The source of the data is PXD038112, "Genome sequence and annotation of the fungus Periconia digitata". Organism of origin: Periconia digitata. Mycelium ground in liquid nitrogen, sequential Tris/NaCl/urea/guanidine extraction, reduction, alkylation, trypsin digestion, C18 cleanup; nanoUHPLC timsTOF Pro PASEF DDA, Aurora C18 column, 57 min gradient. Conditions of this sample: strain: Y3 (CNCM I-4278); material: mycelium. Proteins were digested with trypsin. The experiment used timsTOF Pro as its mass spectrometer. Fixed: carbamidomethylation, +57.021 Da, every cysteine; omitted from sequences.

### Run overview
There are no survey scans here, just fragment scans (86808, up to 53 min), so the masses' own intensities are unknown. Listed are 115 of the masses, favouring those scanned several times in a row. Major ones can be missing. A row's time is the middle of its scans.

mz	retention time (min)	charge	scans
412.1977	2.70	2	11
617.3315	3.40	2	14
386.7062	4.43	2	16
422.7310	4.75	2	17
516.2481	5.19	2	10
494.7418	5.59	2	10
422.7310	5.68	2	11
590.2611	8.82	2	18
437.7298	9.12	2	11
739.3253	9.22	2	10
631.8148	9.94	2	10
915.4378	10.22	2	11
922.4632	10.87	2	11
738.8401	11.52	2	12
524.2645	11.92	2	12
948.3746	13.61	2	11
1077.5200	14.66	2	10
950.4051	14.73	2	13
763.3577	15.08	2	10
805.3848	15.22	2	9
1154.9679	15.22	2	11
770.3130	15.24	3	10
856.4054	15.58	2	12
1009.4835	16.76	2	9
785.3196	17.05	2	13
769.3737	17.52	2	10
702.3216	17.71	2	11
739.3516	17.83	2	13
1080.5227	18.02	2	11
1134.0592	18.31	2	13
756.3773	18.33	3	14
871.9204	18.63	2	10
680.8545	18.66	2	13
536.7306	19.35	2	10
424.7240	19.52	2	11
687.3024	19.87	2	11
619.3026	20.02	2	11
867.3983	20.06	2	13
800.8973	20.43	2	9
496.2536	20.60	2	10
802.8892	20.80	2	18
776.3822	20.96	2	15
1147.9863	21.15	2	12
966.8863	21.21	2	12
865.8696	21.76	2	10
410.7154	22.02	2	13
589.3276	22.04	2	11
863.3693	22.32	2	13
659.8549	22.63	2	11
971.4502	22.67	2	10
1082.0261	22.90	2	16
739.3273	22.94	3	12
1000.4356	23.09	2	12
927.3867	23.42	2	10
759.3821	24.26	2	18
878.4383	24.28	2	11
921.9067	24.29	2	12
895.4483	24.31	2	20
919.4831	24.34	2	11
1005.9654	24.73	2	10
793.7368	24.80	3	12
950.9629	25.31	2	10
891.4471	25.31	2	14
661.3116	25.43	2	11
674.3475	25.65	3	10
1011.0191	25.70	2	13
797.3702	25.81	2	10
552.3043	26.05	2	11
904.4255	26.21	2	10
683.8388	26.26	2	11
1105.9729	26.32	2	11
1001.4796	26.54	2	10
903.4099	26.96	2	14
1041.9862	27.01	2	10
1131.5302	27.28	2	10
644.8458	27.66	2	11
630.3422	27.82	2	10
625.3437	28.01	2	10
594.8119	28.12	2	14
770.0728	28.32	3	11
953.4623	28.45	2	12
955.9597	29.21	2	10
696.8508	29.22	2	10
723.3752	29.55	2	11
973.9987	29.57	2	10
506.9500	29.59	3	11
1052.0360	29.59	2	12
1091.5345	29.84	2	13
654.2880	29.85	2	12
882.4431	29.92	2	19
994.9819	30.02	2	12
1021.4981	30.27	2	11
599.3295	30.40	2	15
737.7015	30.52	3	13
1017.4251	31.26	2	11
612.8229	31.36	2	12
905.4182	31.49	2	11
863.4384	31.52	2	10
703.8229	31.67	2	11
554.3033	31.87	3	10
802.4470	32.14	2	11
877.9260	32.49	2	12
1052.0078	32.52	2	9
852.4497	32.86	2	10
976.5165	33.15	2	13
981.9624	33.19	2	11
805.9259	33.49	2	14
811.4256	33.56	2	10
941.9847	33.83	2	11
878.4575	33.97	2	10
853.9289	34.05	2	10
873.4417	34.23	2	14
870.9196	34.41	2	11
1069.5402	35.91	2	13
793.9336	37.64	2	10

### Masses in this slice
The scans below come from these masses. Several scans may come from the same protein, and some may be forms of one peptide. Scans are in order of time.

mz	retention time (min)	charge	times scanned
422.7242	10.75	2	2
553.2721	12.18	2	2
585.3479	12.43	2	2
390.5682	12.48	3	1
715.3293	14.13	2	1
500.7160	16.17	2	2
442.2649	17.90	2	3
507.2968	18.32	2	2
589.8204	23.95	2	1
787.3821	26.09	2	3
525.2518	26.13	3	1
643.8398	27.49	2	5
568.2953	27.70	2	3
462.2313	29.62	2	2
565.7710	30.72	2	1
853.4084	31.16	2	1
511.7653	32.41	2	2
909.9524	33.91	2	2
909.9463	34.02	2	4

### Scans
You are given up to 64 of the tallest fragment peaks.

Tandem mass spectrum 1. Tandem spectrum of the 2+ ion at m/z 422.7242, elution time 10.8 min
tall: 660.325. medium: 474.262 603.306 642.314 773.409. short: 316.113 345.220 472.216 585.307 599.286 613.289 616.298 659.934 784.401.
Annotated peaks: y6+ 660.325, y5+ 603.306, y4+ 474.262, y7+ 773.409, y6-H2O+ 642.314, int. GEE 316.113, y3+ 345.220
Peptide: ALGEEVAR
Confidence: almost certain

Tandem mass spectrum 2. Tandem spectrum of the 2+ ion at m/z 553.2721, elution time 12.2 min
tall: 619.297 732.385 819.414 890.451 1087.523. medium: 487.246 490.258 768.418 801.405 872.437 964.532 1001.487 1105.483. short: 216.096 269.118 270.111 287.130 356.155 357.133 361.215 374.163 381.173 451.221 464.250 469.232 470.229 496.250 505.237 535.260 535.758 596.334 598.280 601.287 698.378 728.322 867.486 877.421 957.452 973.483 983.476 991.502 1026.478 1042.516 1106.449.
Annotated peaks: y8+ 890.451, y7+ 819.414, y5+ 619.297, y6+ 732.385, y4+ 490.258, y8-H2O+ 872.437, b5+ 487.246, y7-H2O+ 801.405, b4+ 374.163, y9+ 991.502, y3+ 361.215, b3-H2O+ 269.118, y5-H2O+ 601.287, b4-H2O+ 356.155, b3+ 287.130, b6-H2O+ 598.280, y9-H2O+ 973.483, y9++ 496.250, b2+ 216.096, b4-NH3+ 357.133, b3-NH3+ 270.111, b5-H2O+ 469.232
Peptide: NTASIEESVR
Confidence: almost certain

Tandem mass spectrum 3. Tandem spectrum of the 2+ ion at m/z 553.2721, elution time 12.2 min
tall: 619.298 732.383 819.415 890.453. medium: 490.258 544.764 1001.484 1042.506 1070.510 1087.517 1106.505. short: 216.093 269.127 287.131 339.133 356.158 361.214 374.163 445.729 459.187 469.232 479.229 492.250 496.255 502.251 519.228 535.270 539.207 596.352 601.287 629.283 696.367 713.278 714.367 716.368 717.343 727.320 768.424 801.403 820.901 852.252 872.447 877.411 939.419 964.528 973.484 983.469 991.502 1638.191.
The same precursor as scan 2 and at about the same time. Shared peaks include that scan's y3+, y4+, y5+, y6+, y7+, y8+, y9+ and y9++.
Annotated peaks: y7+ 819.415, y8+ 890.453, y5+ 619.298, y6+ 732.383, y4+ 490.258, prec-NH3++ 544.764, y9+ 991.502, y7-H2O+ 801.403, y3+ 361.214, b4+ 374.163, b2+ 216.093, y8-H2O+ 872.447, b3+ 287.131, b4-H2O+ 356.158, y6-H2O+ 714.367, b7-H2O+ 727.320, y5-H2O+ 601.287, y8++ 445.729, y9++ 496.255, y9-H2O+ 973.484, b3-H2O+ 269.127, b5-H2O+ 469.232
Peptide: NTASIEESVR
Confidence: almost certain

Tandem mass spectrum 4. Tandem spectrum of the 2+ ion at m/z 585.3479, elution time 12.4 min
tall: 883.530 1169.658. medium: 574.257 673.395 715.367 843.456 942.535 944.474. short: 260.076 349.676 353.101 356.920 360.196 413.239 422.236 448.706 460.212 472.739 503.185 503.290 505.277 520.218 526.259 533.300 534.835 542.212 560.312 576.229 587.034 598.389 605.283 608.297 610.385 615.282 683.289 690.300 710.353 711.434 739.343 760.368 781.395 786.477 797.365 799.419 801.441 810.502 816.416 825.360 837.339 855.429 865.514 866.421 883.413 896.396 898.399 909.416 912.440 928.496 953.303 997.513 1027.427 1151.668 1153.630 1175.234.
Annotated peaks: y9+ 883.530, y7+ 673.395, y6+ 560.312, y8+ 786.477, b6+ 610.385, y4+ 360.196, b8+ 810.502, b7+ 711.434, y9-H2O+ 865.514
Peptide: TGKPILTVAGGR
Confidence: almost certain

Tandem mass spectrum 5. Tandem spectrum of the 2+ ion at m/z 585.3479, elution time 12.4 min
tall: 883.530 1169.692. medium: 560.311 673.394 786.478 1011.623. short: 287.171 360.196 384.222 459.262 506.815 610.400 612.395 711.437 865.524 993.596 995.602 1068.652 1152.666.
Same precursor as scan 4 and at about the same time. Recurring here: that scan's b7+, y4+, y6+, y7+, y8+ and y9+.
Annotated peaks: y9+ 883.530, prec+ 1169.692, y7+ 673.394, y10+ 1011.623, y6+ 560.311, y8+ 786.478, y5+ 459.262, y11+ 1068.652, b7+ 711.437, b3+ 287.171, b4+ 384.222, y9-H2O+ 865.524, y4+ 360.196
Peptide: TGKPILTVAGGR
Confidence: almost certain

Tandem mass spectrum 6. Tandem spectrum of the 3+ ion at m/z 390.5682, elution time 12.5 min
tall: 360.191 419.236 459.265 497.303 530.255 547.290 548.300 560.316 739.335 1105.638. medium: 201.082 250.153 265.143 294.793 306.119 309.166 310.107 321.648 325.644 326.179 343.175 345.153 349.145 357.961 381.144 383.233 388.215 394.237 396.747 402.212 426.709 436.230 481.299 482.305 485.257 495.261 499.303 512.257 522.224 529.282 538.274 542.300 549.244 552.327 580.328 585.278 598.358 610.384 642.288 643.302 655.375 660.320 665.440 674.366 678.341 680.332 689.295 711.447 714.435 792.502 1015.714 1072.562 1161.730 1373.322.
The same neutral mass as scan 4, in a different charge state and at about the same time. Recurring here: that scan's b6+, b7+, y4+ and y6+.
Annotated peaks: y5+ 459.265, y4+ 360.191, b5+ 497.303, y6+ 560.316, y7-H2O+ 655.375, y6-H2O+ 542.300, y4-NH3+ 343.175, b7+ 711.447, b8-H2O+ 792.502, b6+ 610.384, b8-H2O++ 396.747
Peptide: TGKPILTVAGGR
Confidence: highly likely

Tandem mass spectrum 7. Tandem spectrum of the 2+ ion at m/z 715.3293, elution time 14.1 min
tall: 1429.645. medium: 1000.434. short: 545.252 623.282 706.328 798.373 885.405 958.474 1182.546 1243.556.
Annotated peaks: prec+ 1429.645, y8+ 1000.434, y7+ 885.405, y6+ 798.373, y10+ 1243.556, prec-H2O++ 706.328, b5+ 545.252
Peptide: SVDKDSPSEFYR
Confidence: highly likely

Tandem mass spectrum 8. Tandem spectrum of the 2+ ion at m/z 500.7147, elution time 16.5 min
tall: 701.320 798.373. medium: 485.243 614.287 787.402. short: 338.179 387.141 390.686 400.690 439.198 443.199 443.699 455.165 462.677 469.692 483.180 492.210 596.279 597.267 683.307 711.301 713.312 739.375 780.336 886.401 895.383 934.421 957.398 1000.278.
Annotated peaks: y6+ 798.373, y5+ 701.320, y4+ 614.287, y3+ 485.243, y5-H2O+ 683.307, y4-H2O+ 596.279, prec-NH3++ 492.210, y2+ 338.179, y7++ 443.199, y6-H2O++ 390.686, b4+ 387.141, y4-NH3+ 597.267
Peptide: DSPSEFYR
Confidence: almost certain

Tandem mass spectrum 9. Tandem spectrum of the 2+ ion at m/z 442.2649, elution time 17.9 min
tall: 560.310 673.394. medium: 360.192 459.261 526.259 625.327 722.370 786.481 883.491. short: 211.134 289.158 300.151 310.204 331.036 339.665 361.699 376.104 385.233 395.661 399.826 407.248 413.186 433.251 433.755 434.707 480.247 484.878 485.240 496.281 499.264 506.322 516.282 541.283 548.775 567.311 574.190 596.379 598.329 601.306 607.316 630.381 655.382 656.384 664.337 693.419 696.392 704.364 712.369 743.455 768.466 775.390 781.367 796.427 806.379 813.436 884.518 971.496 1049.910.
Compared with scan 4, this peptide measures about 286.17 Da lighter. The peaks in common include that scan's y4+, y6+, y7+ and y8+.
Annotated peaks: y7+ 673.394, y6+ 560.310, y8+ 786.481, y5+ 459.261, y4+ 360.192, prec-NH3++ 433.755, y8-H2O+ 768.466, y3+ 289.158, y7-H2O+ 655.382, y8-NH3++ 385.233, b5-H2O+ 506.322
Peptide: PILTVAGGR
Confidence: almost certain

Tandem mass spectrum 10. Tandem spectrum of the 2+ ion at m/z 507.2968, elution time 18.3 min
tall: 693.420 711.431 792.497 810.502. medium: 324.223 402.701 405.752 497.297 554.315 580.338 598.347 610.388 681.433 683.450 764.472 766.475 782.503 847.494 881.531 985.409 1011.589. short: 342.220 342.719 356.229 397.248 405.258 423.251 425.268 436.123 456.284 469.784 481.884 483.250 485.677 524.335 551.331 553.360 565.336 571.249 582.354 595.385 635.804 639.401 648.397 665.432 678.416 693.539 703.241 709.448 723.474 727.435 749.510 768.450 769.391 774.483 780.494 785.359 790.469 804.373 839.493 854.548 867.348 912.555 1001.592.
Against scan 4, this peptide measures about 156.10 Da lighter. Recurring here: scan 4's b6+, b7+ and b8+. Shifted by that mass: scan 4's y9+ to 727.435 (y8+ here).
Annotated peaks: b7+ 711.431, b8+ 810.502, b8-H2O+ 792.497, b7-H2O+ 693.420, b9+ 881.531, a8+ 782.503, b5+ 497.297, b6+ 610.388, int. PIL 324.223, b8++ 405.752, y8+ 727.435, b10++ 469.784, b8-NH3++ 397.248, y10+ 912.555, b7++ 356.229
Peptide: TGKPILTVAGG
Confidence: almost certain

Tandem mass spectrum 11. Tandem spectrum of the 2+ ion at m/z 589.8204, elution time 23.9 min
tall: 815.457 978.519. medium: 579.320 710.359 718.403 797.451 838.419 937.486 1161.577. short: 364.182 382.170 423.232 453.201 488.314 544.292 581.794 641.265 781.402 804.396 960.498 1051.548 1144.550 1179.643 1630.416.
Annotated peaks: y7+ 815.457, y8+ 978.519, y6+ 718.403, y7-H2O+ 797.451, y4+ 488.314, b3+ 364.182, y8-H2O+ 960.498
Peptide: SIYPETTIVR
Confidence: highly likely

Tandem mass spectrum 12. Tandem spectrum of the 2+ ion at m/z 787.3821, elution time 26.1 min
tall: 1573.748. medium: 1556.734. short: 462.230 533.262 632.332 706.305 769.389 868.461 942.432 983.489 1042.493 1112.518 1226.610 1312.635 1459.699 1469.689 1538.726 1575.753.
Annotated peaks: prec+ 1573.748, y5+ 533.262, y12+ 1312.635, y7+ 769.389, b10+ 1112.518, y9+ 983.489, y6+ 632.332, b6+ 706.305, y8+ 868.461, b8+ 942.432, b4+ 462.230, y13+ 1459.699
Peptide: NFSLEDVHVAGTER
Confidence: almost certain

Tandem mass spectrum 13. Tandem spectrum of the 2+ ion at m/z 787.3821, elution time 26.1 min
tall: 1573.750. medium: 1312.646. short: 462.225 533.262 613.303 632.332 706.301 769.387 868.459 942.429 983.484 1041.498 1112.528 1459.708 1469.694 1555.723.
Same precursor as scan 12 and at about the same time. The peaks in common include scan 12's b10+, y5+, y6+, y7+, y8+, y9+, y12+ and y13+.
Annotated peaks: prec+ 1573.750, y12+ 1312.646, y7+ 769.387, b10+ 1112.528, y5+ 533.262, y9+ 983.484, y13+ 1459.708, b9+ 1041.498, y6+ 632.332, b8+ 942.429, b6+ 706.301, y8+ 868.459, y4+ 462.225, y11++ 613.303
Peptide: NFSLEDVHVAGTER
Confidence: almost certain

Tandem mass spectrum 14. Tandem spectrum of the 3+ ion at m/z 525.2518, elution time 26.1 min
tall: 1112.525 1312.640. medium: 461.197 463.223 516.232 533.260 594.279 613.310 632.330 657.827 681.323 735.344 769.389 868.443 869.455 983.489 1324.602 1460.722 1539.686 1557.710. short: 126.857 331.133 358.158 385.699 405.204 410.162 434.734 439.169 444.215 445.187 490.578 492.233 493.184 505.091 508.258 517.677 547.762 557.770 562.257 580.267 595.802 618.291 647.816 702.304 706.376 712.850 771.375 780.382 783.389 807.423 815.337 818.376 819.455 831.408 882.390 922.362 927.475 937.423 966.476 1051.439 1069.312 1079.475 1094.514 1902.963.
The same neutral mass as scan 12, at another charge and at about the same time. The peaks in common include scan 12's b10+, y5+, y6+, y7+, y8+, y9+ and y12+.
Annotated peaks: y12+ 1312.640, b10+ 1112.525, y6+ 632.330, y11++ 613.310, y7+ 769.389, y5+ 533.260, y9+ 983.489, y5-NH3+ 516.232, y8+ 868.443, b10-H2O++ 547.762, b10-H2O+ 1094.514, b3-H2O+ 331.133, y4-H2O+ 444.215, y9-NH3+ 966.476, y12-H2O++ 647.816, int. LED 358.158, y8++ 434.734, int. SLED 445.187, y3+ 405.204
Peptide: NFSLEDVHVAGTER
Confidence: almost certain

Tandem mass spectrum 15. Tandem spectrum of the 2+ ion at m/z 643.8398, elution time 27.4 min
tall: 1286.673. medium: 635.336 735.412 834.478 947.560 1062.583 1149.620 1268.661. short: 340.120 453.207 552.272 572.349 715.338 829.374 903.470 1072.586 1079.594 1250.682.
Annotated peaks: prec+ 1286.673, y10+ 1149.620, y7+ 834.478, y9+ 1062.583, y6+ 735.412, y8+ 947.560, prec-NH3++ 635.336, y5+ 572.349, b3+ 340.120, b7+ 829.374, b5+ 552.272, b4+ 453.207, b6+ 715.338
Peptide: HSDIVYNLIGR
Confidence: almost certain

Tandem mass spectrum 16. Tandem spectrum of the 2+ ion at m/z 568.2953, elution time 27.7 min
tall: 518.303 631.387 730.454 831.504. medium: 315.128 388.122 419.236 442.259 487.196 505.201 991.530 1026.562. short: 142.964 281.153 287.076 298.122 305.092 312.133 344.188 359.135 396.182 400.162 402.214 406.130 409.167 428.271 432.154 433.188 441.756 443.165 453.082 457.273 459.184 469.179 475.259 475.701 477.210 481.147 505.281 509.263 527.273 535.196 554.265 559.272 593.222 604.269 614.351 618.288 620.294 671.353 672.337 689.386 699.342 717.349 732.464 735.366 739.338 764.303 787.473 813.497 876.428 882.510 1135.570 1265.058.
Annotated peaks: y5+ 631.387, y7+ 831.504, y6+ 730.454, y4+ 518.303, y3+ 419.236, b5-H2O+ 487.196, b5+ 505.201, y8+ 991.530, b4-H2O+ 388.122, y3-NH3+ 402.214, a5+ 477.210, b3+ 305.092, b6+ 618.288, b3-H2O+ 287.076, y7-H2O+ 813.497, b7-H2O+ 699.342, b7+ 717.349, b4+ 406.130, int. IVPF 457.273, y5-NH3+ 614.351
Peptide: SGCTVIVPFR
Confidence: almost certain

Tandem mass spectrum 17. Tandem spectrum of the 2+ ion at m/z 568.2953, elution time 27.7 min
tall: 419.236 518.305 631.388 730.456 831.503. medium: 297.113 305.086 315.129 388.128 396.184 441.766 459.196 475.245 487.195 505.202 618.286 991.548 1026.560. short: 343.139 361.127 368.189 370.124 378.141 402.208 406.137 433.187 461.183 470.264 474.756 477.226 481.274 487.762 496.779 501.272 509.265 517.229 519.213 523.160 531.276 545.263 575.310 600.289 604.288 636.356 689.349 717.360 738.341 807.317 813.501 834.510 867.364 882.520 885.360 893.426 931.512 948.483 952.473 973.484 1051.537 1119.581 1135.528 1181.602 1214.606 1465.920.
The same precursor as scan 16 and at about the same time. Shared peaks include scan 16's b5+, b6+, b7+, y3+, y4+, y5+, y6+ and y7+.
Annotated peaks: y5+ 631.388, y7+ 831.503, y6+ 730.456, y4+ 518.305, y3+ 419.236, b5-H2O+ 487.195, b6+ 618.286, b5+ 505.202, b4-H2O+ 388.128, b3+ 305.086, b4+ 406.137, y3-NH3+ 402.208, y4-NH3+ 501.272, b7+ 717.360, y7-H2O+ 813.501, a4+ 378.141, y8-NH3++ 487.762
Peptide: SGCTVIVPFR
Confidence: almost certain

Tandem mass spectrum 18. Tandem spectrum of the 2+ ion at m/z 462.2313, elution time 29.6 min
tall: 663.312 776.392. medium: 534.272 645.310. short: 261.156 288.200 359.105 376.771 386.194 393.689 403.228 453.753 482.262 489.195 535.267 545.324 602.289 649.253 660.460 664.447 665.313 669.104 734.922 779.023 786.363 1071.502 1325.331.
Annotated peaks: y5+ 663.312, y6+ 776.392, y4+ 534.272, y5-H2O+ 645.310, b2+ 261.156, y2+ 288.200, y3-NH3+ 386.194, y3+ 403.228, int. LEMD 489.195
Peptide: FLEMDLR
Confidence: almost certain

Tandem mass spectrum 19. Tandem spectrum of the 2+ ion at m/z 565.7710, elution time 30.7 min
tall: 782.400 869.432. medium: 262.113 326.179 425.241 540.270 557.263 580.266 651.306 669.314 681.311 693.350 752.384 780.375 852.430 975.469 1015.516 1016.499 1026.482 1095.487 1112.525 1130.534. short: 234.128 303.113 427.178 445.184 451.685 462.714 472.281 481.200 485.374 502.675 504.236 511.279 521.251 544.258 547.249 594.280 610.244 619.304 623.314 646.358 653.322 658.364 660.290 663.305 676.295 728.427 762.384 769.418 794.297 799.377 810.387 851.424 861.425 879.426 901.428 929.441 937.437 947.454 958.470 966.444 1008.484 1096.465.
Against scan 14, the neutral mass is about 443.21 Da lighter. Moved by the same mass: that scan's y7+ to 326.179 (y3+ here), y9+ to 540.270 (y5+ here), y12+ to 869.432 (y8+ here).
Annotated peaks: y8+ 869.432, y7+ 782.400, y6+ 669.314, prec+ 1130.534, y5+ 540.270, y3+ 326.179, y9+ 1016.499, prec-NH3++ 557.263, y6-H2O+ 651.306, y8-H2O+ 851.424, b8-H2O++ 462.714, int. EDVH 481.200, b9++ 521.251
Peptide: NFSLEDVHVA
Confidence: almost certain

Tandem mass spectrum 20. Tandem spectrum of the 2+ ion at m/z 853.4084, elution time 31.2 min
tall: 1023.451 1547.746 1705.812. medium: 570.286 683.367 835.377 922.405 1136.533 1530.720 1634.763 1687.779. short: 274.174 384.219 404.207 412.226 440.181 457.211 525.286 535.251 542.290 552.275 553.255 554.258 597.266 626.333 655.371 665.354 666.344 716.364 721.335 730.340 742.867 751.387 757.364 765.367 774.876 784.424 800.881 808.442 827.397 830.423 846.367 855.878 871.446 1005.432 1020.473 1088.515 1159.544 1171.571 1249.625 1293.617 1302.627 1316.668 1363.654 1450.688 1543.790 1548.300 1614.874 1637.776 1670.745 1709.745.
Annotated peaks: y13+ 1547.746, prec+ 1705.812, y8+ 1023.451, y9+ 1136.533, b6+ 570.286, y7+ 922.405, y13-NH3+ 1530.720, b7+ 683.367, y6+ 835.377, y14+ 1634.763, b8+ 784.424, y4+ 535.251, b6-H2O+ 552.275, y10+ 1249.625, b7-NH3+ 666.344, y3+ 404.207, y11+ 1363.654, y5+ 721.335, a7+ 655.371, b11+ 1171.571, b6-NH3+ 553.255, a6+ 542.290, b5-NH3+ 440.181, b5+ 457.211, y12+ 1450.688, b12+ 1302.627, y13-H2O++ 765.367, b7-H2O+ 665.354, b9+ 871.446, y8-H2O+ 1005.432
Peptide: ASPSNLITSNWMQEK
Confidence: almost certain

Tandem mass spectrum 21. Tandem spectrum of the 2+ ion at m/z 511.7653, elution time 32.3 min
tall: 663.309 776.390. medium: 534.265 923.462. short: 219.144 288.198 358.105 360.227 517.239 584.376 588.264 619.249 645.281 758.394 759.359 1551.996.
Against scan 18, the neutral mass is about 99.07 Da heavier. The peaks in common include that scan's y2+, y4+, y5+ and y6+. Moved by the same mass: scan 18's b2+ to 360.227 (b3+ here).
Annotated peaks: y6+ 776.390, y5+ 663.309, y7+ 923.462, y4+ 534.265, y2+ 288.198, y6-NH3+ 759.359, b3+ 360.227, y4-NH3+ 517.239, a2+ 219.144, y6-H2O+ 758.394
Peptide: VFLEMDLR
Confidence: almost certain

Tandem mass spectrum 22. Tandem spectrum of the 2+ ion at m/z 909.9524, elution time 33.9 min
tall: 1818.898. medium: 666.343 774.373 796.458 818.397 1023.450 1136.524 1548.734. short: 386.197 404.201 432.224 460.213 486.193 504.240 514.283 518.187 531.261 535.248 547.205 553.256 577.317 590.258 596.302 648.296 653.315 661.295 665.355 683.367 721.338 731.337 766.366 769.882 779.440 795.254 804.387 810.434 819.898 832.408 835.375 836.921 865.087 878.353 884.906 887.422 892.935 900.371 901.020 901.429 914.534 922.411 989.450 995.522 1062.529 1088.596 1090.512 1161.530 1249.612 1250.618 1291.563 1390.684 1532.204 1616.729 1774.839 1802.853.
Compared with scan 20, the neutral mass is about 113.09 Da heavier. Shared peaks include scan 20's y4+, y5+, y6+, y7+, y8+, y9+ and y10+. Shifted by that mass: scan 20's b6+ to 683.367 (b7+ here), b7+ to 796.458 (b8+ here).
Annotated peaks: prec+ 1818.898, y13++ 774.373, y8+ 1023.450, b7-NH3+ 666.343, b8+ 796.458, y9+ 1136.524, prec-NH3++ 901.429, b7+ 683.367, y6+ 835.375, y4+ 535.248, b8-NH3+ 779.440, y7+ 922.411, b6-NH3+ 553.256, y5+ 721.338, b7-H2O+ 665.355, y10+ M+1 1250.618, y3-H2O+ 386.197, y10+ 1249.612
Peptide: LASPSNLITSNWMQEK
Confidence: almost certain

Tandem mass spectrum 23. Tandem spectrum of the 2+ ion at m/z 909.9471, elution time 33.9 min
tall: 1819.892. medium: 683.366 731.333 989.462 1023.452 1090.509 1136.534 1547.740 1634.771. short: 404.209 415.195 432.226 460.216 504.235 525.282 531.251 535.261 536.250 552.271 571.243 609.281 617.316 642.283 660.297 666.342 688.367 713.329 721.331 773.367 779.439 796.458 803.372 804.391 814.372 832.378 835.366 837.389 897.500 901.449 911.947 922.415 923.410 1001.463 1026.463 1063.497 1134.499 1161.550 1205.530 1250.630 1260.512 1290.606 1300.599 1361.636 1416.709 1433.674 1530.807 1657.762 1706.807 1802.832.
Same precursor as scan 22 and at about the same time. Shared peaks include that scan's b7+, b8+, y4+, y5+, y6+, y7+, y8+ and y9+.
Annotated peaks: y13+ 1547.740, y14+ 1634.771, y8+ 1023.452, y9+ 1136.534, b7+ 683.366, prec-NH3++ 901.449, b8+ 796.458, b8-NH3+ 779.439, b7-NH3+ 666.342, b6-H2O+ 552.271, y6+ 835.366, y3+ 404.209, b9+ 897.500, y12-NH3+ 1433.674, y7+ 922.415, y5+ 721.331, y4+ 535.261
Peptide: LASPSNLITSNWMQEK
Confidence: almost certain

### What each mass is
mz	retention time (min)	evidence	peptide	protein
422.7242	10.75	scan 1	ALGEEVAR	NAD-dependent epimerase/dehydratase domain-containing protein (A0A9W4URJ1)
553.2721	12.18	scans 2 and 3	NTASIEESVR	NAD-dependent epimerase/dehydratase domain-containing protein (A0A9W4URJ1)
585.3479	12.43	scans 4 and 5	TGKPILTVAGGR	NAD-dependent epimerase/dehydratase domain-containing protein (A0A9W4URJ1)
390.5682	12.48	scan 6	TGKPILTVAGGR	NAD-dependent epimerase/dehydratase domain-containing protein (A0A9W4URJ1)
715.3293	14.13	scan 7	SVDKDSPSEFYR	NAD-dependent epimerase/dehydratase domain-containing protein (A0A9W4URJ1)
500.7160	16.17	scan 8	DSPSEFYR	NAD-dependent epimerase/dehydratase domain-containing protein (A0A9W4URJ1)
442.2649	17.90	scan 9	PILTVAGGR	NAD-dependent epimerase/dehydratase domain-containing protein (A0A9W4URJ1)
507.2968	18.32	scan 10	TGKPILTVAGG	NAD-dependent epimerase/dehydratase domain-containing protein (A0A9W4URJ1)
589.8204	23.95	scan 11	SIYPETTIVR	NAD-dependent epimerase/dehydratase domain-containing protein (A0A9W4URJ1)
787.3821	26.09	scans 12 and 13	NFSLEDVHVAGTER	NAD-dependent epimerase/dehydratase domain-containing protein (A0A9W4URJ1)
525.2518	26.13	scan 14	NFSLEDVHVAGTER	NAD-dependent epimerase/dehydratase domain-containing protein (A0A9W4URJ1)
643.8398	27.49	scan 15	HSDIVYNLIGR	NAD-dependent epimerase/dehydratase domain-containing protein (A0A9W4URJ1)
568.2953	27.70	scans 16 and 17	SGCTVIVPFR	NAD-dependent epimerase/dehydratase domain-containing protein (A0A9W4URJ1)
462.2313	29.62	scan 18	FLEMDLR	NAD-dependent epimerase/dehydratase domain-containing protein (A0A9W4URJ1)
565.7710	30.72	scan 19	NFSLEDVHVA	NAD-dependent epimerase/dehydratase domain-containing protein (A0A9W4URJ1)
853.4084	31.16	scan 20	ASPSNLITSNWMQEK	NAD-dependent epimerase/dehydratase domain-containing protein (A0A9W4URJ1)
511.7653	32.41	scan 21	VFLEMDLR	NAD-dependent epimerase/dehydratase domain-containing protein (A0A9W4URJ1)
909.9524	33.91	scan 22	LASPSNLITSNWMQEK	NAD-dependent epimerase/dehydratase domain-containing protein (A0A9W4URJ1)
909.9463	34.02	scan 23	LASPSNLITSNWMQEK	NAD-dependent epimerase/dehydratase domain-containing protein (A0A9W4URJ1)

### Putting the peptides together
- Scans 1, 2, 3, 4, 5, 6, 7, 8, 9, 10, 11, 12, 13, 14, 15, 16, 17, 18, 19, 20, 21, 22 and 23: 16 peptides of NAD-dependent epimerase/dehydratase domain-containing protein (PDIGIT_LOCUS12182, A0A9W4URJ1). These scans cover residues 58-69, 97-106, 124-152, 158-171, 191-202, 205-222 and 237-252 of its 401 residues.